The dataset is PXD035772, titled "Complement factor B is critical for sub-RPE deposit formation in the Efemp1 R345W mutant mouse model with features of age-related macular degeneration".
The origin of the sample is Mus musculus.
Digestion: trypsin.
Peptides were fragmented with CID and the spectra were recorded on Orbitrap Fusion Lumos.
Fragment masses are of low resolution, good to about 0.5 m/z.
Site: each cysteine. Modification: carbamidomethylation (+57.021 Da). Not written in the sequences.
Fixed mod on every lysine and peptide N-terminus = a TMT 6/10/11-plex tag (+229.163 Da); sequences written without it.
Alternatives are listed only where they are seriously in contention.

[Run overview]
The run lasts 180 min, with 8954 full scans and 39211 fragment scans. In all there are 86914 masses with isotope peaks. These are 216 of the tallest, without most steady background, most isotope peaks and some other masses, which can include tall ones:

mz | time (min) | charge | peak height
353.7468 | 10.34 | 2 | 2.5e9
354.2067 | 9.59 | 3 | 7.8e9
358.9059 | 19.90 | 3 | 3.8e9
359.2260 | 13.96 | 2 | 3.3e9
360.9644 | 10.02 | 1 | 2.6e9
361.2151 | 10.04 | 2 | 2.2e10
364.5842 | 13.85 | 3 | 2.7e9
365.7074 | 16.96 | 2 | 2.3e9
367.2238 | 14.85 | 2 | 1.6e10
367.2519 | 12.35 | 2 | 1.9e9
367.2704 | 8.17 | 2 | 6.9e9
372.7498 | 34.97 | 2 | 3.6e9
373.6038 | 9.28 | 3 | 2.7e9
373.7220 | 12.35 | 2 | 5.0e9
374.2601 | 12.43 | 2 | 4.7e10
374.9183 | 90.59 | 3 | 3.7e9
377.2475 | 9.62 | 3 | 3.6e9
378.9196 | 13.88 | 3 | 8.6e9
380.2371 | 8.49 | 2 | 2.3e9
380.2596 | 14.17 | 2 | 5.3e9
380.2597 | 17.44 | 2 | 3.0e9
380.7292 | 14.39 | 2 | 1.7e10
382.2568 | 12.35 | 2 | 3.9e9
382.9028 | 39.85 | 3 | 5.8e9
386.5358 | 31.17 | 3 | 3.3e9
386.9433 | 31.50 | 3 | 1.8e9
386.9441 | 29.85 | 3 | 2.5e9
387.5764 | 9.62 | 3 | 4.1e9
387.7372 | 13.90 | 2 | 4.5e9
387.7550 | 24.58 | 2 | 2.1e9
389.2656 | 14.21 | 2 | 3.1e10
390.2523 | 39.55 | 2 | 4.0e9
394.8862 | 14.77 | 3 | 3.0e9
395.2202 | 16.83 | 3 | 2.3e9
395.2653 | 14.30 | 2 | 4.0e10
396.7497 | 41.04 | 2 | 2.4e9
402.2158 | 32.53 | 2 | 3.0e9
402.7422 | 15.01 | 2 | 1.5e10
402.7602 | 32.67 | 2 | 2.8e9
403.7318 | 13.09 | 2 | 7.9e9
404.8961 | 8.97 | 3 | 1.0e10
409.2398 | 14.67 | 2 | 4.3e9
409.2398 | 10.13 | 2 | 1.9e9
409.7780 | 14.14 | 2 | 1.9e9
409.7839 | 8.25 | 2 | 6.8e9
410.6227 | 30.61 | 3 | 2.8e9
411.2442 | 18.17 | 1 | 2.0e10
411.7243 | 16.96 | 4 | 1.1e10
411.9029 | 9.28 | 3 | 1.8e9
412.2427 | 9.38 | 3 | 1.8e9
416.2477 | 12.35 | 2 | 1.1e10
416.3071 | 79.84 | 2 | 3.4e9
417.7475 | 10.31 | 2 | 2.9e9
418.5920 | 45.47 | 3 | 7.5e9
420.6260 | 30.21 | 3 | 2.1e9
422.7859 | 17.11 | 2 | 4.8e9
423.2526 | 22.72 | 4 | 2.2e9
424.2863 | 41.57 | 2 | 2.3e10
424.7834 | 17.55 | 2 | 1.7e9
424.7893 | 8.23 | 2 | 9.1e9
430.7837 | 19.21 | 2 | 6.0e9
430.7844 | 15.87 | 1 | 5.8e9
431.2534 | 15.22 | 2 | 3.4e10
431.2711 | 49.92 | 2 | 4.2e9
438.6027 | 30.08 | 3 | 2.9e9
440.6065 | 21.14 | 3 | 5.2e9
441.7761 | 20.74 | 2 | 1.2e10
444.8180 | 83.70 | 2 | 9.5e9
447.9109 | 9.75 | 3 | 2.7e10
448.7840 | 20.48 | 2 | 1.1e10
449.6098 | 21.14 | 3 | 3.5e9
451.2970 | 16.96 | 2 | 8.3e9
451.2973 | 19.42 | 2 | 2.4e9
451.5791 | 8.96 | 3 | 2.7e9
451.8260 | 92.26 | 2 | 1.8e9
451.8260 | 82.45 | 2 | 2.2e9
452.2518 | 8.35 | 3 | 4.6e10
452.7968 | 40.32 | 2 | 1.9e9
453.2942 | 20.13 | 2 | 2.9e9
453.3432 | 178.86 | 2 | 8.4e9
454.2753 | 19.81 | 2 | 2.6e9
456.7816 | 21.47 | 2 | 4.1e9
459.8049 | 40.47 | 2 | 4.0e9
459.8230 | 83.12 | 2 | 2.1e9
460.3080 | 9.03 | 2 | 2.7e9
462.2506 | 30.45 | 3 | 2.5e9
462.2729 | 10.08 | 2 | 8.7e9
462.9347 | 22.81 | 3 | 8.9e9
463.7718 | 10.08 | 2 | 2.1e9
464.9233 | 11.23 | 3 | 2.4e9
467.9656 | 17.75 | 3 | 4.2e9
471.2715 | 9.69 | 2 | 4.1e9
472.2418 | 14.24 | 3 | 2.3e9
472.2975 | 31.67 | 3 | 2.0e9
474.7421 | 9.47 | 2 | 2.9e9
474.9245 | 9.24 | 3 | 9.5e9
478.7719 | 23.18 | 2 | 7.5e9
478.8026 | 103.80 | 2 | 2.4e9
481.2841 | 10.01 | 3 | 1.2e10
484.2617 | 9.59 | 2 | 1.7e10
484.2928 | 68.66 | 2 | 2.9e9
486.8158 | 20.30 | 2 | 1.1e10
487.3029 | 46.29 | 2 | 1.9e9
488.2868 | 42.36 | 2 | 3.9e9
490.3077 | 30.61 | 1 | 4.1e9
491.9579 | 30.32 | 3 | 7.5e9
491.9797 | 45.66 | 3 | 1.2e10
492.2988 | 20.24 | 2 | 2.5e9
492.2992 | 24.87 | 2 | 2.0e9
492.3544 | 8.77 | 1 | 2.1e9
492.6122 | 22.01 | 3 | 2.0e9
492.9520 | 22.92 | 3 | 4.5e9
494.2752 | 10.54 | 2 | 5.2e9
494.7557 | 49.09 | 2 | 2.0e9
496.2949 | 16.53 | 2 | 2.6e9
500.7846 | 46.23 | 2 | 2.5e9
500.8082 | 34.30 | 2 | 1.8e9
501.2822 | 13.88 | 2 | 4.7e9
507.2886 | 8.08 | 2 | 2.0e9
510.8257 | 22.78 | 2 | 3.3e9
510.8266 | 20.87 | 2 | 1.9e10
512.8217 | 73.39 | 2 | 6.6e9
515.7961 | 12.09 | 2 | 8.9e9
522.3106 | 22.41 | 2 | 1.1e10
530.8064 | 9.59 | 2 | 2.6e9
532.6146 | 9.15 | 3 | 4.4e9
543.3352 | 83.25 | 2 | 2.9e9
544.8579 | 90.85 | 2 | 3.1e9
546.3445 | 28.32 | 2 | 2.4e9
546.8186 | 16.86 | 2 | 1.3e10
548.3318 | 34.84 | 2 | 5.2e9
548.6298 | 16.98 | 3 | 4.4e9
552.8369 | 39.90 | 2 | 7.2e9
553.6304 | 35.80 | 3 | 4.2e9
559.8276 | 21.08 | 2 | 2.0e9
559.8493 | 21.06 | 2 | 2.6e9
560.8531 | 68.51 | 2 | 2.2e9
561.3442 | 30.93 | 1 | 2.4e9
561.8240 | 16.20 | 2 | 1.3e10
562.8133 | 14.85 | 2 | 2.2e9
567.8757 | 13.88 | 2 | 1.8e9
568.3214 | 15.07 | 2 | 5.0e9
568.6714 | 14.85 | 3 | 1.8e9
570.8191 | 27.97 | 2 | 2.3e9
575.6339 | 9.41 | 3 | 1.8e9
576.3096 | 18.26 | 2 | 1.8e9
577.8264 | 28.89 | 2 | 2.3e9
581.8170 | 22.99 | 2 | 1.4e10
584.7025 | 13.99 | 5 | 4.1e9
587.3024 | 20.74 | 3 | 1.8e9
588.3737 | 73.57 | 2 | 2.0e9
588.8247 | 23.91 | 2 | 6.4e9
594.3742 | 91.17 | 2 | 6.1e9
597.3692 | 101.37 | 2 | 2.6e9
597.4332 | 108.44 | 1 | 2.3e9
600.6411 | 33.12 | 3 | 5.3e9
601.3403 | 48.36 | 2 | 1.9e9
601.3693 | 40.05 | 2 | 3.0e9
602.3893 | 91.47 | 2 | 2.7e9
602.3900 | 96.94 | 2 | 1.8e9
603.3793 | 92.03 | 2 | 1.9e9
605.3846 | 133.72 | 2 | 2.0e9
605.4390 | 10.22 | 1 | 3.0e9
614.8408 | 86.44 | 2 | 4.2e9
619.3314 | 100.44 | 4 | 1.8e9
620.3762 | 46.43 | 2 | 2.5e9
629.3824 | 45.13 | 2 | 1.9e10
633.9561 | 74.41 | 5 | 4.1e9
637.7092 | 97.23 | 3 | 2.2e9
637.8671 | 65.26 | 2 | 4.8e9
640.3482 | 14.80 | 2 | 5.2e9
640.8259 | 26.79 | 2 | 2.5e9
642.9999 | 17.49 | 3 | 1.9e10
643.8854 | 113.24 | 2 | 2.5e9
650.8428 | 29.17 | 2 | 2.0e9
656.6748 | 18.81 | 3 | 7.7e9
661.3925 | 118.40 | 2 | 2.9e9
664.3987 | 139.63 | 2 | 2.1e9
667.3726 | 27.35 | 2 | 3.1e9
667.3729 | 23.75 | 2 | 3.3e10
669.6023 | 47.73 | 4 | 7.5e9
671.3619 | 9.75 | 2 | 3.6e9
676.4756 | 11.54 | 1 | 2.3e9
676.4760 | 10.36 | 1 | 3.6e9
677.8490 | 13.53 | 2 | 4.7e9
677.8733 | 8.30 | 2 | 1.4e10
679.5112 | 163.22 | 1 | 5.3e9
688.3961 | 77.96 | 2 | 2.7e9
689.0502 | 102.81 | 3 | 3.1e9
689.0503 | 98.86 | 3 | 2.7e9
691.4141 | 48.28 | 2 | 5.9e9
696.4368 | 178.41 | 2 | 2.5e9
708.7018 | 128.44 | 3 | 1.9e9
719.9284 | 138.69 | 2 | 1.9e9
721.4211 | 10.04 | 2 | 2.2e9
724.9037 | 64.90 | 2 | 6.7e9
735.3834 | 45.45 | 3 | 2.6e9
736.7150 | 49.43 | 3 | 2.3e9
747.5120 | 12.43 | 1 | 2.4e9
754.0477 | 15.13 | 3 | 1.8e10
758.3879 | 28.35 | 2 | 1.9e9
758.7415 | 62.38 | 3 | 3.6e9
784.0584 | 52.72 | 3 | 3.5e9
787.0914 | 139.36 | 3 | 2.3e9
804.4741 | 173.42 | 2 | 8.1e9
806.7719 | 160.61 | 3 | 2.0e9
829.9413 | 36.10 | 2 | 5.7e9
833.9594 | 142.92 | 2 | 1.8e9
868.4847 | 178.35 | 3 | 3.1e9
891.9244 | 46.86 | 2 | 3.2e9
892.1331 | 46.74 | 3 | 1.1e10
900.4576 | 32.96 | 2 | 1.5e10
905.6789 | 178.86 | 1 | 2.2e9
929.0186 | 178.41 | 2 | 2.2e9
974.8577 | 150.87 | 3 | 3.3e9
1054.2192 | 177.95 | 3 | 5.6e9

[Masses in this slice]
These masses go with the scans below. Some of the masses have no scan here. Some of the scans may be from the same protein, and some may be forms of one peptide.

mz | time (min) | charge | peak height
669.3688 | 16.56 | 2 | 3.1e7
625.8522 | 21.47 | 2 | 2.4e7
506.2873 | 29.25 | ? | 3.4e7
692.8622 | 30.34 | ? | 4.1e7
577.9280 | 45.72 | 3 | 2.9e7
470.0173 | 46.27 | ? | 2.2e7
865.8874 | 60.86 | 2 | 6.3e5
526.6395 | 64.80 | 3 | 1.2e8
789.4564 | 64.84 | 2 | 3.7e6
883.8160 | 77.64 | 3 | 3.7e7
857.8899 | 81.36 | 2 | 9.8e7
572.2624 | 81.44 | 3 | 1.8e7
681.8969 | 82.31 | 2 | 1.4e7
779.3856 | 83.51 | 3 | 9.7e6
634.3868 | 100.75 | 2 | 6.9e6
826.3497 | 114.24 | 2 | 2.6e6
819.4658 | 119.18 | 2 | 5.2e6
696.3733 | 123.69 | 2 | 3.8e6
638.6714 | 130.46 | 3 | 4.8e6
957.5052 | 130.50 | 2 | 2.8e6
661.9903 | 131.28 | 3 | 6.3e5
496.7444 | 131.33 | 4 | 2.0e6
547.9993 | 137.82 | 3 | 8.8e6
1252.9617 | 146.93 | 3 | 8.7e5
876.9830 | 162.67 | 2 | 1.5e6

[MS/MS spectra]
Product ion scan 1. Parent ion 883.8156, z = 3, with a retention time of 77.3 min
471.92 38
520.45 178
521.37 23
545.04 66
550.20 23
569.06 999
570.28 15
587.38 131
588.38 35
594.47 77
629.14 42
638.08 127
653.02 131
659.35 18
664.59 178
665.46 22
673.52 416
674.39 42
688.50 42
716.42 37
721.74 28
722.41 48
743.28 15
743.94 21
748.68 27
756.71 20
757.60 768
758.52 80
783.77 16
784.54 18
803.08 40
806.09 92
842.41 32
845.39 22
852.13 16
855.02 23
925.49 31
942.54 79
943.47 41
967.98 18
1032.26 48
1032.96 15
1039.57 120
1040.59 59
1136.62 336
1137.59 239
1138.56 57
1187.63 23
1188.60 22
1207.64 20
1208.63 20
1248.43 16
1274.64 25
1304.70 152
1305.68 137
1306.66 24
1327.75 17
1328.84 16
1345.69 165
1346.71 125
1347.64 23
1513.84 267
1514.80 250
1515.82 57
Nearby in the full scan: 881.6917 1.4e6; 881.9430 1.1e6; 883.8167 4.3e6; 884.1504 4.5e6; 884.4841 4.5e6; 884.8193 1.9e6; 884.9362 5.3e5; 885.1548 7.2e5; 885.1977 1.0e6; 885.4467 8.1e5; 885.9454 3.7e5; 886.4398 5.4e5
Peaks accounted for: y7++ at 520.45, y8++ at 569.06, y3 at 587.38, y3 13C at 588.38, b6++ at 594.47, b7++ at 638.08, y10++ at 653.02, b8-H2O++ at 664.59, b8++ at 673.52, b10++ at 757.60, b11++ at 806.09, y6-NH3 at 925.49, y7 at 1039.57, y7 13C at 1040.59, y8 at 1136.62, b6 at 1187.63, y9 at 1207.64, b7 at 1274.64, y10 at 1304.70, y10 13C at 1305.68, b8 at 1345.69, b8 13C at 1346.71, b10 at 1513.84, b10 13C at 1514.80
ID: KEENEVSAPAPPPEEPNK
ID confidence: 99%

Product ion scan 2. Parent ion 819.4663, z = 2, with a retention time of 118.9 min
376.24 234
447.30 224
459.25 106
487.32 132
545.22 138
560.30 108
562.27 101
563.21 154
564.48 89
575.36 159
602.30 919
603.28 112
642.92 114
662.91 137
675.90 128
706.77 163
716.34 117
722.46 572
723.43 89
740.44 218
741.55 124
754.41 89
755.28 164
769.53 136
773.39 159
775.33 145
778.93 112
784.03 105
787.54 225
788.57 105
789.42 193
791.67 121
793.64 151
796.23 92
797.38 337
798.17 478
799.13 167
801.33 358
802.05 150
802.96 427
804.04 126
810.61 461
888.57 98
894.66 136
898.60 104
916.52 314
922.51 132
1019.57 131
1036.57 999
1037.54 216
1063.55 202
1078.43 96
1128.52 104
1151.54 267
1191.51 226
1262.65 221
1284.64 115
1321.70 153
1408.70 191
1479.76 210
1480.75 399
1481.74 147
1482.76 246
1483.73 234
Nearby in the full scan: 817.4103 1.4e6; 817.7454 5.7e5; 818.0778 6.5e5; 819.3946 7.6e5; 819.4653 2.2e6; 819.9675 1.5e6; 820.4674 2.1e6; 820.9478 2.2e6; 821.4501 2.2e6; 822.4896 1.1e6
Peaks accounted for: y1 at 376.24, y2 at 447.30, a3 at 459.25, b3 at 487.32, y3 at 575.36, b4 at 602.30, b4 13C at 603.28, b5 at 716.34, y4 at 722.46, y4 13C at 723.43, a6 at 789.42, p-H2O++ at 810.61, b7 at 916.52, y6 at 922.51, y7-NH3 at 1019.57, y7 at 1036.57, y7 13C at 1037.54, b8 at 1063.55, y8 at 1151.54, b9 at 1191.51, b10 at 1262.65, y10 at 1321.70
ID: SGIDNTVFQAK
ID confidence: 99%

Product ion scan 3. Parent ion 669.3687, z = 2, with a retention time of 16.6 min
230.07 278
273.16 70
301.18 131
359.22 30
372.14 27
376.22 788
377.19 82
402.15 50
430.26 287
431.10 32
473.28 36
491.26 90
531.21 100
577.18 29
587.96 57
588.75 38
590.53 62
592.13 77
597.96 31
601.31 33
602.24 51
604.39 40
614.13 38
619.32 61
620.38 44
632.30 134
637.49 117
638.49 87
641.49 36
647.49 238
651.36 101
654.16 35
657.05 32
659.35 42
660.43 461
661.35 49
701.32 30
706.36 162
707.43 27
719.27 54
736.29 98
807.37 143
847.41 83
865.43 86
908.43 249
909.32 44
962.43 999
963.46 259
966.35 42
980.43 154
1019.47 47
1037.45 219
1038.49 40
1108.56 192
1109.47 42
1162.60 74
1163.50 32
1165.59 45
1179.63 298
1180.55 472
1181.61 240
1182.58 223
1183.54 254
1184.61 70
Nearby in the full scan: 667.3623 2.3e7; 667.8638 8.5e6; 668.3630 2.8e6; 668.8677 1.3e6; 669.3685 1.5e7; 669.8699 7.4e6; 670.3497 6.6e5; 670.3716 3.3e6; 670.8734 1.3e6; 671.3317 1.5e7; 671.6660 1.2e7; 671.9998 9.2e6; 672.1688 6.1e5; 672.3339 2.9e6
Peaks accounted for: a1 at 273.16, b1 at 301.18, y1-NH3 at 359.22, y1 at 376.22, y1 13C at 377.19, a2 at 402.15, b2 at 430.26, b2 13C at 431.10, y2-H2O at 473.28, y2 at 491.26, b3 at 531.21, y3-H2O at 601.31, y3-NH3 at 602.24, a4 at 604.39, y3 at 619.32, b4 at 632.30, p-H2O++ at 660.43, b5-H2O at 701.32, y4 at 706.36, y4 13C at 707.43, b5 at 719.27, y5 at 807.37, b6 at 847.41, y6 at 908.43, y6 13C at 909.32, b7 at 962.43, b7 13C at 963.46, y7-H2O at 1019.47, y7 at 1037.45, y7 13C at 1038.49
ID: AETTSQDK
ID confidence: 99%

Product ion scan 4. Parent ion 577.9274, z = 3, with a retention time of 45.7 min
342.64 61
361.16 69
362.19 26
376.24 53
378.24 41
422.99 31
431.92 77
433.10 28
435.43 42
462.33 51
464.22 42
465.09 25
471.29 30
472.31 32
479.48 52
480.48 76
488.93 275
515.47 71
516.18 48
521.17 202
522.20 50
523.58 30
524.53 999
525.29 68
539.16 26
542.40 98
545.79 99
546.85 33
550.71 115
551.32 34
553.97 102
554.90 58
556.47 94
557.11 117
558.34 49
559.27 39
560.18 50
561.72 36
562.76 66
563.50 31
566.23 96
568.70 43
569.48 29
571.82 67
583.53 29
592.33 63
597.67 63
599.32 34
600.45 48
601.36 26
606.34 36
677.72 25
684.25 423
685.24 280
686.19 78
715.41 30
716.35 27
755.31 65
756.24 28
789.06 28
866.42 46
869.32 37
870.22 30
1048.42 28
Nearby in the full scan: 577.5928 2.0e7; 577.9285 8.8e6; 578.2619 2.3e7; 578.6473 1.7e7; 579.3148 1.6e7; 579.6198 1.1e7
Peaks accounted for: y3 at 361.16, b2 at 471.29, b6++ at 488.93, y4 at 521.17, y4 13C at 522.20, b7++ at 524.53, y9-H2O++ at 557.11, y9++ at 566.23, b3 at 600.45, y5 at 684.25, b4 at 715.41, y6 at 755.31, y6 13C at 756.24, y7 at 869.32
ID: QLEDM(ox)NAYCGER with an M+1 precursor
ID confidence: 95%

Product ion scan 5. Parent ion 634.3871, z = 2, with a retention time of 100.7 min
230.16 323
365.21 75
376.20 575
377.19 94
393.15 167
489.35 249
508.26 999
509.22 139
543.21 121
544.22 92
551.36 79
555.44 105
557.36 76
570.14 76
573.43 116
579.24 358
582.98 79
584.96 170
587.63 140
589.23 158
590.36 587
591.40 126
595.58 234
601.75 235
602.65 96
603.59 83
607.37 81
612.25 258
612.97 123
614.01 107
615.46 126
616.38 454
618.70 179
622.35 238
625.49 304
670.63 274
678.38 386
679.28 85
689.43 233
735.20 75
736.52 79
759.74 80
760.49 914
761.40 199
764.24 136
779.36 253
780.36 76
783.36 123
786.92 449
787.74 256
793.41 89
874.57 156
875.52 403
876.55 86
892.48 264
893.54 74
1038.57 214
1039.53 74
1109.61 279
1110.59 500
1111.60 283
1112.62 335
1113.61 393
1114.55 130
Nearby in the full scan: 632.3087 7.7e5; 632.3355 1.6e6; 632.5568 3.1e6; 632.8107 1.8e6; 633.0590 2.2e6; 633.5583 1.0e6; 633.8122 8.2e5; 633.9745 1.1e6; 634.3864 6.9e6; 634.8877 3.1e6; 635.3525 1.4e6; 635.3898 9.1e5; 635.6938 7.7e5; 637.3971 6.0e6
Peaks accounted for: a1 at 365.21, y1 at 376.20, y1 13C at 377.19, b1 at 393.15, y2 at 489.35, b2 at 508.26, b2 13C at 509.22, a3 at 551.36, b3 at 579.24, y3 at 590.36, y3 13C at 591.40, p-H2O++ at 625.49, b4 at 678.38, b4 13C at 679.28, y4 at 689.43, y5 at 760.49, b5 at 779.36, b5 13C at 780.36, b6-H2O at 874.57, y6 at 875.52, y6 13C at 876.55, b6 at 892.48, b6 13C at 893.54
ID: YDAVTIK
ID confidence: 99%

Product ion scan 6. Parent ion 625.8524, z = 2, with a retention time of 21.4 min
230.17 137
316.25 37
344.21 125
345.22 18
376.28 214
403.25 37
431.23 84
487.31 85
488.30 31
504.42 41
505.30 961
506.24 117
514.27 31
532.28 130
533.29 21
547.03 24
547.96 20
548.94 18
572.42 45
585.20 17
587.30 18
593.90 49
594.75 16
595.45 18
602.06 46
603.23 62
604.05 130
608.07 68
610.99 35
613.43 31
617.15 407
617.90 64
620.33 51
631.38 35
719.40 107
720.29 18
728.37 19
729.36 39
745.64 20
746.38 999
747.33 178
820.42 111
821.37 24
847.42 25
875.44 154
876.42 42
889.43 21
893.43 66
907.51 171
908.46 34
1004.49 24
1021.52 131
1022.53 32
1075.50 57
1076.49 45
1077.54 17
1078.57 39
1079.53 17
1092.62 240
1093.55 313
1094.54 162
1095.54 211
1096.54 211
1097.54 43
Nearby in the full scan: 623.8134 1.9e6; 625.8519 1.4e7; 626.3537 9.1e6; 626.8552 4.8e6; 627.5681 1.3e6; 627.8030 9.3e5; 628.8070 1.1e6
Peaks accounted for: a1 at 316.25, b1 at 344.21, y1 at 376.28, a2 at 403.25, b2 at 431.23, y2-H2O at 487.31, a3 at 504.42, y2 at 505.30, y2 13C at 506.24, b3-H2O at 514.27, b3 at 532.28, b3 13C at 533.29, b4-H2O at 613.43, p-H2O++ at 617.15, y3 at 620.33, b4 at 631.38, y4 at 719.40, y4 13C at 720.29, b5-H2O at 728.37, b5-NH3 at 729.36, b5 at 746.38, b5 13C at 747.33, y5 at 820.42, y5 13C at 821.37, a6 at 847.42, b6 at 875.44, b6 13C at 876.42, y6-H2O at 889.43, y6 at 907.51, y6 13C at 908.46
ID: NSTVDEK
ID confidence: 99%

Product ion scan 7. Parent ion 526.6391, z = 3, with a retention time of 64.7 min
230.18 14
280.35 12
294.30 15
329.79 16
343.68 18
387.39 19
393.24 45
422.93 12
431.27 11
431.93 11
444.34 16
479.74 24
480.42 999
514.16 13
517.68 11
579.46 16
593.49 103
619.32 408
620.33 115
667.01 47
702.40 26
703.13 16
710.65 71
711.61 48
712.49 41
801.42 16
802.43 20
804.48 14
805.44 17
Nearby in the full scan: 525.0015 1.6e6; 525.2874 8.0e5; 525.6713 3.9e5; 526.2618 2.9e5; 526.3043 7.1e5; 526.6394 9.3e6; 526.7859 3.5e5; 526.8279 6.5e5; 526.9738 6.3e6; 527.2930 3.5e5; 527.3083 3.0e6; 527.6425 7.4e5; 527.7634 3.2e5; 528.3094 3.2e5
Peaks accounted for: y3 at 393.24, b5++ at 480.42, b7++ at 593.49, y5 at 619.32, y5 13C at 620.33, b8++ at 667.01, b9++ at 702.40
ID: KVSADPEFAR
ID confidence: 99%

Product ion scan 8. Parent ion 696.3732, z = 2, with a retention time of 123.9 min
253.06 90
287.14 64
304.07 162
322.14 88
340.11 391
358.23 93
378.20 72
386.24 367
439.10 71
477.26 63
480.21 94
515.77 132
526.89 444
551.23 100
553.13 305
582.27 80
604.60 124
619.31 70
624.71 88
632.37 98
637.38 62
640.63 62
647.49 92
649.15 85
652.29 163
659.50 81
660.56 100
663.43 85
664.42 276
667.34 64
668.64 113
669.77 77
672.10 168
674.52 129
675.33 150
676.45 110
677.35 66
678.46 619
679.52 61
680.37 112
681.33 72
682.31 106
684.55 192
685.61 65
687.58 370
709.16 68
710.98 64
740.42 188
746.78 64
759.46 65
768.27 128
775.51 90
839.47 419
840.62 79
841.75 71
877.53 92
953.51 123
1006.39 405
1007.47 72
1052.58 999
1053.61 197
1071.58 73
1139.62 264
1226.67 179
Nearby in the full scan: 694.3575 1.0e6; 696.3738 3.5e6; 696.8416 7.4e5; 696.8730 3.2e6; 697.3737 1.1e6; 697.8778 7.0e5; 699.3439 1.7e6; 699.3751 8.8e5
Peaks accounted for: y2 at 253.06, b1 at 287.14, y3-H2O at 322.14, y3 at 340.11, a2 at 358.23, b2 at 386.24, y4 at 439.10, y5 at 553.13, y6 at 652.29, p-H2O++ at 687.58, b6 at 740.42, b7 at 839.47, b7 13C at 840.62, b8 at 953.51, y10 at 1006.39, y10 13C at 1007.47, b9 at 1052.58, b9 13C at 1053.61, b10 at 1139.62, b11 at 1226.67
ID: GVPGSIVNVSSM(ox)
ID confidence: 99%

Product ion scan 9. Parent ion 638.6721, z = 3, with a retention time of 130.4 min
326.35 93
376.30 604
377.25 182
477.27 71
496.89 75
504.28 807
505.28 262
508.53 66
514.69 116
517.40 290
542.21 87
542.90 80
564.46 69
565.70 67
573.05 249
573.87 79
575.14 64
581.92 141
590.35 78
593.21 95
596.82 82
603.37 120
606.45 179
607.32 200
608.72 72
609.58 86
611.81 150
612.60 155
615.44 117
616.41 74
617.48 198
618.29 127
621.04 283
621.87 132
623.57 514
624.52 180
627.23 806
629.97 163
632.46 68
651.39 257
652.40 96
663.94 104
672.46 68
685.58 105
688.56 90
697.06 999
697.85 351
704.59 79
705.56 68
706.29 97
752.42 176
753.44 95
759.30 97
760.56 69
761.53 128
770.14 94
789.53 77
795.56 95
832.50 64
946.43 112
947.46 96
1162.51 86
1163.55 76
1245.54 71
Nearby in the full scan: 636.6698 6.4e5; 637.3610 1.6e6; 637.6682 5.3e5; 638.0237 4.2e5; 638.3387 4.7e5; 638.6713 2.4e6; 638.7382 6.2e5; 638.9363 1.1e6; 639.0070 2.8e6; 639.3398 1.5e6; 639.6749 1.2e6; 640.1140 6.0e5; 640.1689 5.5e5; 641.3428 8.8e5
Peaks accounted for: y3++ at 326.35, y1 at 376.30, y1 13C at 377.25, y2 at 504.28, y2 13C at 505.28, b7++ at 517.40, y7++ at 542.21, b8-H2O++ at 573.05, b8++ at 581.92, b9-H2O++ at 623.57, b9++ at 632.46, y3 at 651.39, y3 13C at 652.40, b4 at 672.46, b10-H2O++ at 697.06, b10++ at 706.29, y4 at 752.42, y4 13C at 753.44, b11++ at 770.14, b5 at 832.50, b6 at 946.43, b8 at 1162.51, b8 13C at 1163.55, b9-H2O at 1245.54
ID: LLTDCNSETFQK
ID confidence: 99%

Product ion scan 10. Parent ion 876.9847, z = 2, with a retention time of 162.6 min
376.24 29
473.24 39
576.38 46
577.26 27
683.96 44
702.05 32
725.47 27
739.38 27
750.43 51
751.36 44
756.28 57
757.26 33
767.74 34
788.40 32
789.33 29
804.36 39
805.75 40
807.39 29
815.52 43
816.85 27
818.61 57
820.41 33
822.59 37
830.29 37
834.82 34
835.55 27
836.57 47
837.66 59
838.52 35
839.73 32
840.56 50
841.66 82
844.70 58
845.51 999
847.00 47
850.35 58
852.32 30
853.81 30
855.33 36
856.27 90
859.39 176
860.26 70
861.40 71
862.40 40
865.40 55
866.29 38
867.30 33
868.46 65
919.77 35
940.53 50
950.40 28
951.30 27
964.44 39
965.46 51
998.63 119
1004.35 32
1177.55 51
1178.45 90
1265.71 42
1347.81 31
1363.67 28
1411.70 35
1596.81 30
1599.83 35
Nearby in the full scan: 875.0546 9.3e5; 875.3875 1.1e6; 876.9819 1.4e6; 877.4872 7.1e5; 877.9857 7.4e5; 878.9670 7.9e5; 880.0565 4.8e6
Peaks accounted for: no ion series assigned
ID: no peptide assigned

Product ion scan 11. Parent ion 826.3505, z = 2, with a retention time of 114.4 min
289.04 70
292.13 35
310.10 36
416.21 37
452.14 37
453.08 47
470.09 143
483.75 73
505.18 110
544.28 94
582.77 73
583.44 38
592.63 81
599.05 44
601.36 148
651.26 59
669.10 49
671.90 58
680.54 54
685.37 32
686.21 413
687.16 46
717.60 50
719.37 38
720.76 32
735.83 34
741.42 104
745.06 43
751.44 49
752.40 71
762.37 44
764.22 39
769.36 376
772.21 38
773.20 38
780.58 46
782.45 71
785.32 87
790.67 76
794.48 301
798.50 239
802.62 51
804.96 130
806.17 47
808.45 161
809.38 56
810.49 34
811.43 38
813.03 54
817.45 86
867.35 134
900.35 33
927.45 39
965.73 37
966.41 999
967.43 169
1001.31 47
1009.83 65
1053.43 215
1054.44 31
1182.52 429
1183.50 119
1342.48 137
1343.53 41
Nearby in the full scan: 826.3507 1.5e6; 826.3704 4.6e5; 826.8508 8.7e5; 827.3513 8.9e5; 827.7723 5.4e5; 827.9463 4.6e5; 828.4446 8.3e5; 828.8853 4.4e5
Peaks accounted for: no ion series assigned
ID: unidentified

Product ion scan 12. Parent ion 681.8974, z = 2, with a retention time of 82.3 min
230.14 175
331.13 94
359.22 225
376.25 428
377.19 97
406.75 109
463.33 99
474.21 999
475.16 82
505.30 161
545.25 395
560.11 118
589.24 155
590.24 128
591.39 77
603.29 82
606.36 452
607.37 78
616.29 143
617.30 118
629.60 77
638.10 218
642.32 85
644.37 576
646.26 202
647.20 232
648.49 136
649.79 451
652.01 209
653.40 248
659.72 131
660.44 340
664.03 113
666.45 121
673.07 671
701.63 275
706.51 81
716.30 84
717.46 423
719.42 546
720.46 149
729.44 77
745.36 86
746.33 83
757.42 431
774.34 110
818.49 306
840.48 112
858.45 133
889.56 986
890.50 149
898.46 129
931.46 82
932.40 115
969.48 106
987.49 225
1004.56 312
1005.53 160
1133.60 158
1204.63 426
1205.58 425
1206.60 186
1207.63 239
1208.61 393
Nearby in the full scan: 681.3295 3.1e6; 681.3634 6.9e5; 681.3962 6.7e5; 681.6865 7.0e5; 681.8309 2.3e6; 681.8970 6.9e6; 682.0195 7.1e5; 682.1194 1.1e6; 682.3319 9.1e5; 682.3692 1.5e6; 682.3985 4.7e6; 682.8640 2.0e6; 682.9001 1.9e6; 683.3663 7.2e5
Peaks accounted for: a1 at 331.13, b1 at 359.22, y1 at 376.25, y1 13C at 377.19, b2 at 474.21, b2 13C at 475.16, y2 at 505.30, b3 at 545.25, y3 at 606.36, y3 13C at 607.37, a4 at 616.29, b4 at 644.37, p-H2O++ at 673.07, y4 at 719.42, y4 13C at 720.46, a5 at 729.44, b5 at 757.42, y5 at 818.49, b6-H2O at 840.48, b6 at 858.45, y6 at 889.56, y6 13C at 890.50, b7-H2O at 969.48, b7 at 987.49, y7 at 1004.56, y7 13C at 1005.53
ID: EDAVLTEK
ID confidence: 99%

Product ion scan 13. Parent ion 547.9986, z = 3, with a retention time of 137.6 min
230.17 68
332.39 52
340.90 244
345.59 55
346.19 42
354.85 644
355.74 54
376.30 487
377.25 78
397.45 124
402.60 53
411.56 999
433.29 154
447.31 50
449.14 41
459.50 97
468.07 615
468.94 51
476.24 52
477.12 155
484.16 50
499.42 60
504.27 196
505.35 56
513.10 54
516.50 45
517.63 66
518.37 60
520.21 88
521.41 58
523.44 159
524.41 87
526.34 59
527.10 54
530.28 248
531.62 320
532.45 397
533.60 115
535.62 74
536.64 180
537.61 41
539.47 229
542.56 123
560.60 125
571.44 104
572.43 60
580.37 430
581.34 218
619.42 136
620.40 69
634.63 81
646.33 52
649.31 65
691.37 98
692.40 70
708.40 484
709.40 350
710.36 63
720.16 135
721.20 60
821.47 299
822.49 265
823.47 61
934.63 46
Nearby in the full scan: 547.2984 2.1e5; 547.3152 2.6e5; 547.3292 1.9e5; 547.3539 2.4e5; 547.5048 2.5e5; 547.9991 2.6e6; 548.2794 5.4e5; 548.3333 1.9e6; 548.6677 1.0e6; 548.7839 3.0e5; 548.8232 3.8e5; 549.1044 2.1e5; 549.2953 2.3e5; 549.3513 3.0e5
Peaks accounted for: b4++ or y4++ at 354.85, y1 at 376.30, y1 13C at 377.25, y5++ or b5++ at 411.56, y6++ or b6++ at 468.07, y2 at 523.44, b7++ at 531.62, y7++ at 536.64, b8++ at 560.60, b3 at 571.44, y3 at 580.37, y3 13C at 581.34, b4-NH3 or y4-NH3 at 691.37, y4 or b4 at 708.40, y5 or b5 at 821.47
ID: LNNHLLQGFK
ID confidence: 98%

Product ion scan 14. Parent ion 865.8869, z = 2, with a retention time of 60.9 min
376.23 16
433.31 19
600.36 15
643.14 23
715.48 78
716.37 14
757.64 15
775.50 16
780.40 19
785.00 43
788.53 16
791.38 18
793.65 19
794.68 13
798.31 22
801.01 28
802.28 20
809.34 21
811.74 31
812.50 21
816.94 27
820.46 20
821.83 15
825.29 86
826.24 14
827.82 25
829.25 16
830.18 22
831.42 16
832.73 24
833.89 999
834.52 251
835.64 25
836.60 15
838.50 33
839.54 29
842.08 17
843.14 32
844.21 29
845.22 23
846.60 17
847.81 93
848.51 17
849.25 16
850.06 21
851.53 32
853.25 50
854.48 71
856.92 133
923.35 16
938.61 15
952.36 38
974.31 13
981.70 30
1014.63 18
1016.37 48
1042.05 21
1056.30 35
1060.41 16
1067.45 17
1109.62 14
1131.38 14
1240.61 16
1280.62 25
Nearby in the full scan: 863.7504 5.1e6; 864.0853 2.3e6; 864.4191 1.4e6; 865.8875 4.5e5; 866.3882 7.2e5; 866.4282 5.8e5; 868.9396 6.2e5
Peaks accounted for: b4 at 715.48, b4 13C at 716.37, a5 at 834.52, p-H2O++ at 856.92, y8 at 1016.37
ID: QLEDM(ox)NAYCGER
ID confidence: 60%

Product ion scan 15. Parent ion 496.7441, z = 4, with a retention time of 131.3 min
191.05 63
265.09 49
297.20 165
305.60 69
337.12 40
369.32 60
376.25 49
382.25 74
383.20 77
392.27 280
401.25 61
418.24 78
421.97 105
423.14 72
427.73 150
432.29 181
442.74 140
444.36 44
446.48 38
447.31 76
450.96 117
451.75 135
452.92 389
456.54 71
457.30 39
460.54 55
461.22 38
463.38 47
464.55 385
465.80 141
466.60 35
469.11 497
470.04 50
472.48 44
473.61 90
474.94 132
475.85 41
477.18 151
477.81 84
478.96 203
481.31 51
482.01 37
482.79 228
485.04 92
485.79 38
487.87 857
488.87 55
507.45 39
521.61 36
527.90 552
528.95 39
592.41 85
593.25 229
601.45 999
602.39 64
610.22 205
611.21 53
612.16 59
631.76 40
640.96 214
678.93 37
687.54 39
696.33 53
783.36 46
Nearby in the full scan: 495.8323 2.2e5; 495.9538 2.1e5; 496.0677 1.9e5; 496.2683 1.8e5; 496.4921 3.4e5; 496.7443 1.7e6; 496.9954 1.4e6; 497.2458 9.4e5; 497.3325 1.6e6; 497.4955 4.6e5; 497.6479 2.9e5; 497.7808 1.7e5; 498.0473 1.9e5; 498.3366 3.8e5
Peaks accounted for: b4++ at 392.27, y6++ at 427.73, y10+++ or b2 at 464.55, b5++ at 465.80, y7++ at 477.18, y8++ at 527.90, y9-H2O++ at 592.41, b3 at 593.25, y9++ at 601.45, y4 at 612.16, y10++ at 696.33, b4 at 783.36
ID: SM(ox)EW(kyn)FTVIEHYHR
ID confidence: 90%

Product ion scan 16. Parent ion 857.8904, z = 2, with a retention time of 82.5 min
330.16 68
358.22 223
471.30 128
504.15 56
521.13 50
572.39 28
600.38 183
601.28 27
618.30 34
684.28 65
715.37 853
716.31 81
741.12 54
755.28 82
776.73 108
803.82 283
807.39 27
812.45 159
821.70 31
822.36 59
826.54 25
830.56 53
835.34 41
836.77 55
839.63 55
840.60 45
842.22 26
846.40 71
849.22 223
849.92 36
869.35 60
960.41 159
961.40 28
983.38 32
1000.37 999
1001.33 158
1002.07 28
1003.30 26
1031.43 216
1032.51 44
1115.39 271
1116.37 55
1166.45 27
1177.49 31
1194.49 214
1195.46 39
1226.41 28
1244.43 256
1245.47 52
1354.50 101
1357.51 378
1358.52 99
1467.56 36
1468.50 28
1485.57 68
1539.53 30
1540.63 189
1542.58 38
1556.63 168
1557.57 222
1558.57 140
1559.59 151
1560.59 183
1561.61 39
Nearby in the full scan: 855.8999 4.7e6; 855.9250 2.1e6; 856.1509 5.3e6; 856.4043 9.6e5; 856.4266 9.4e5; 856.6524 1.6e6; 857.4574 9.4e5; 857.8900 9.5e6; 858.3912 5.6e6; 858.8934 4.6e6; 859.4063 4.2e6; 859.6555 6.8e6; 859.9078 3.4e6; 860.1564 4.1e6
Peaks accounted for: a1 at 330.16, b1 at 358.22, b2 at 471.30, y4-NH3 at 504.15, y4 at 521.13, a3 at 572.39, b3 at 600.38, b3 13C at 601.28, y5 at 684.28, b4 at 715.37, b4 13C at 716.31, y6 at 755.28, b5 at 846.40, y7 at 869.35, b6 at 960.41, b6 13C at 961.40, y8-NH3 at 983.38, y8 at 1000.37, y8 13C at 1001.33, b7 at 1031.43, b7 13C at 1032.51, y9 at 1115.39, y9 13C at 1116.37, a8 at 1166.45, b8-NH3 at 1177.49, b8 at 1194.49, b8 13C at 1195.46, y10-H2O at 1226.41, y10 at 1244.43, y10 13C at 1245.47, b9 at 1354.50, y11 at 1357.51, y11 13C at 1358.52, b11 at 1540.63
ID: QLEDMNAYCGER
ID confidence: 99%

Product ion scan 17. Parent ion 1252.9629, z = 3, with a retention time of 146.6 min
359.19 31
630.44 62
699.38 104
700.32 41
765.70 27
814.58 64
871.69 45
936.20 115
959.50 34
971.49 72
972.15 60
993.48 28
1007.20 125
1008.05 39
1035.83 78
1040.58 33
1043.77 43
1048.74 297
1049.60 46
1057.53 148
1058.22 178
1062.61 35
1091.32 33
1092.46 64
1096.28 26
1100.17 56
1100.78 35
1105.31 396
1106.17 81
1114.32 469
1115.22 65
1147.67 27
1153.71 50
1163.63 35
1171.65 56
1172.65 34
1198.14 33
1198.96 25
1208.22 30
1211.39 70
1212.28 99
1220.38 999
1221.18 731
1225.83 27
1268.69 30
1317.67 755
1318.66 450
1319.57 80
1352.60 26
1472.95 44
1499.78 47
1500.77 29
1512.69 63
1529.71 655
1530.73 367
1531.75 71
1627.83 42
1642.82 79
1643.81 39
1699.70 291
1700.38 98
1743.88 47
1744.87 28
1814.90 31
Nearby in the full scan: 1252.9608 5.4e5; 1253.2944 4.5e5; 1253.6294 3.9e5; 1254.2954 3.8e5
Peaks accounted for: y3 at 359.19, b3 at 630.44, y6 at 699.38, y6 13C at 700.32, b13++ at 871.69, b14++ at 936.20, b15++ at 971.49, b16++ at 1007.20, b17-H2O++ at 1048.74, b17++ at 1057.53, y9 at 1062.61, b18-H2O++ at 1105.31, b18++ at 1114.32, y10 at 1163.63, b8 at 1171.65, b8 13C at 1172.65, b20++ at 1220.38, y12 at 1317.67, y12 13C at 1318.66, b25++ at 1472.95, b11 at 1499.78, b11 13C at 1500.77, y14-NH3 at 1512.69, y14 at 1529.71, y14 13C at 1530.73, b12 at 1627.83, y15 at 1642.82, y15 13C at 1643.81, b29++ at 1699.70, y16 at 1743.88, y16 13C at 1744.87, y17 at 1814.90
ID: REDAITQQNTIQNEAATLPDPGTSYLPQDPSR with an M+1 precursor
ID confidence: 98%

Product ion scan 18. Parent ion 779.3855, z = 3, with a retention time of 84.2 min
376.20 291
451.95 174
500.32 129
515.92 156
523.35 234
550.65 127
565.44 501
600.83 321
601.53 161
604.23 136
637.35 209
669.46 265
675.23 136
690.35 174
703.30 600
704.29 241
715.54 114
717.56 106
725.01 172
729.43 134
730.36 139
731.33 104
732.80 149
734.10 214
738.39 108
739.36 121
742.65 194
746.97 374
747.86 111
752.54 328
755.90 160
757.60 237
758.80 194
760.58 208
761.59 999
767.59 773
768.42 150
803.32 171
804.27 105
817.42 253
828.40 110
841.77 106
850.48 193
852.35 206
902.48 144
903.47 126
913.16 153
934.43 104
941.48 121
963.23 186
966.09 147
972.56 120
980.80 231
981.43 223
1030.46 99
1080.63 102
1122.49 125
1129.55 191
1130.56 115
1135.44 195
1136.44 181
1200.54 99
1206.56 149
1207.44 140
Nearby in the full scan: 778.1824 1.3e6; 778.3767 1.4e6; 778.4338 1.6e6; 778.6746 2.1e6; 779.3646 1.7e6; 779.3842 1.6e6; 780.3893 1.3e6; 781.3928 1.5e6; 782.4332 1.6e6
Peaks accounted for: y1 at 376.20, y6++ at 500.32, y2 at 523.35, y3 at 637.35, b12++ at 669.46, b5 at 675.23, y11++ at 730.36, y4 at 738.39, b15++ at 850.48, y5 at 852.35, b8 at 934.43, b17++ at 980.80, b10 at 1122.49
ID: LGTSSDSGSTNTM(ox)NTNFK
ID confidence: 90%

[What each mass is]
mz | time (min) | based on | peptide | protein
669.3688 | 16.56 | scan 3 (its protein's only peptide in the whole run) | AETTSQDK | Pycard (rests on one peptide)
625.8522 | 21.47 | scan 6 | NSTVDEK | Nup153
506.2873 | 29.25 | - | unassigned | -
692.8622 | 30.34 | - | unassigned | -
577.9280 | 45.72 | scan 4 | QLEDM(ox)NAYCGER with an M+1 precursor | Mybpc1
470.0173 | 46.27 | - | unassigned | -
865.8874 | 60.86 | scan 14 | QLEDM(ox)NAYCGER (uncertain) | Mybpc1, if the peptide is right
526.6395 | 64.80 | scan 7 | KVSADPEFAR | Cbr2
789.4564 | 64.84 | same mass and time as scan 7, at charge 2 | KVSADPEFAR | Cbr2
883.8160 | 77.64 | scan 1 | KEENEVSAPAPPPEEPNK | Mybpc1
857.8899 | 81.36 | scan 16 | QLEDMNAYCGER | Mybpc1
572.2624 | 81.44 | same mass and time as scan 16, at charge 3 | QLEDMNAYCGER | Mybpc1
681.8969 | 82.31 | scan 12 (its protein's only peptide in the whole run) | EDAVLTEK | Qsox1 (rests on one peptide)
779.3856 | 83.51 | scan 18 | LGTSSDSGSTNTM(ox)NTNFK | Nup153
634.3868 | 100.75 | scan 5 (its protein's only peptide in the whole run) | YDAVTIK | S2bpcox16 (rests on one peptide)
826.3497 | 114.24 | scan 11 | unassigned | -
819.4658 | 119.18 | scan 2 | SGIDNTVFQAK | Nup153
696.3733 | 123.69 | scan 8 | GVPGSIVNVSSM(ox) | Cbr2
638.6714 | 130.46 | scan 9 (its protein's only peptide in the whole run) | LLTDCNSETFQK | Vps53 (rests on one peptide)
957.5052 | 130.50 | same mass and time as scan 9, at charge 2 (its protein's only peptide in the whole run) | LLTDCNSETFQK | Vps53 (rests on one peptide)
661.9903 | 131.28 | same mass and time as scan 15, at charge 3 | SM(ox)EW(kyn)FTVIEHYHR | Mybpc1
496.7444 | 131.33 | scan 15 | SM(ox)EW(kyn)FTVIEHYHR | Mybpc1
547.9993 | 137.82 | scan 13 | LNNHLLQGFK | Ahsg
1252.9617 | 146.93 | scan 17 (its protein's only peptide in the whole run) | REDAITQQNTIQNEAATLPDPGTSYLPQDPSR with an M+1 precursor | Pawr (rests on one peptide)
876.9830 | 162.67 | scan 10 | unassigned | -

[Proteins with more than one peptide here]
- Scans 1, 4, 15 and 16: 3 peptides of Myosin-binding protein C, slow-type (Mybpc1, Q6P6L5). These scans cover residues 7-24, 348-359 and 958-970 of its 1124 residues. Scan 14 may belong here too.
- Scans 2, 6 and 18: 3 peptides of Nuclear pore complex protein Nup153 (Nup153, E9Q3G8). These scans cover residues 344-354, 405-411 and 923-940 of its 1462 residues.
- Scans 7 and 8: 2 peptides of Carbonyl reductase [NADPH] 2 (Cbr2, P08074). These scans cover residues 126-137 and 189-198 of its 244 residues.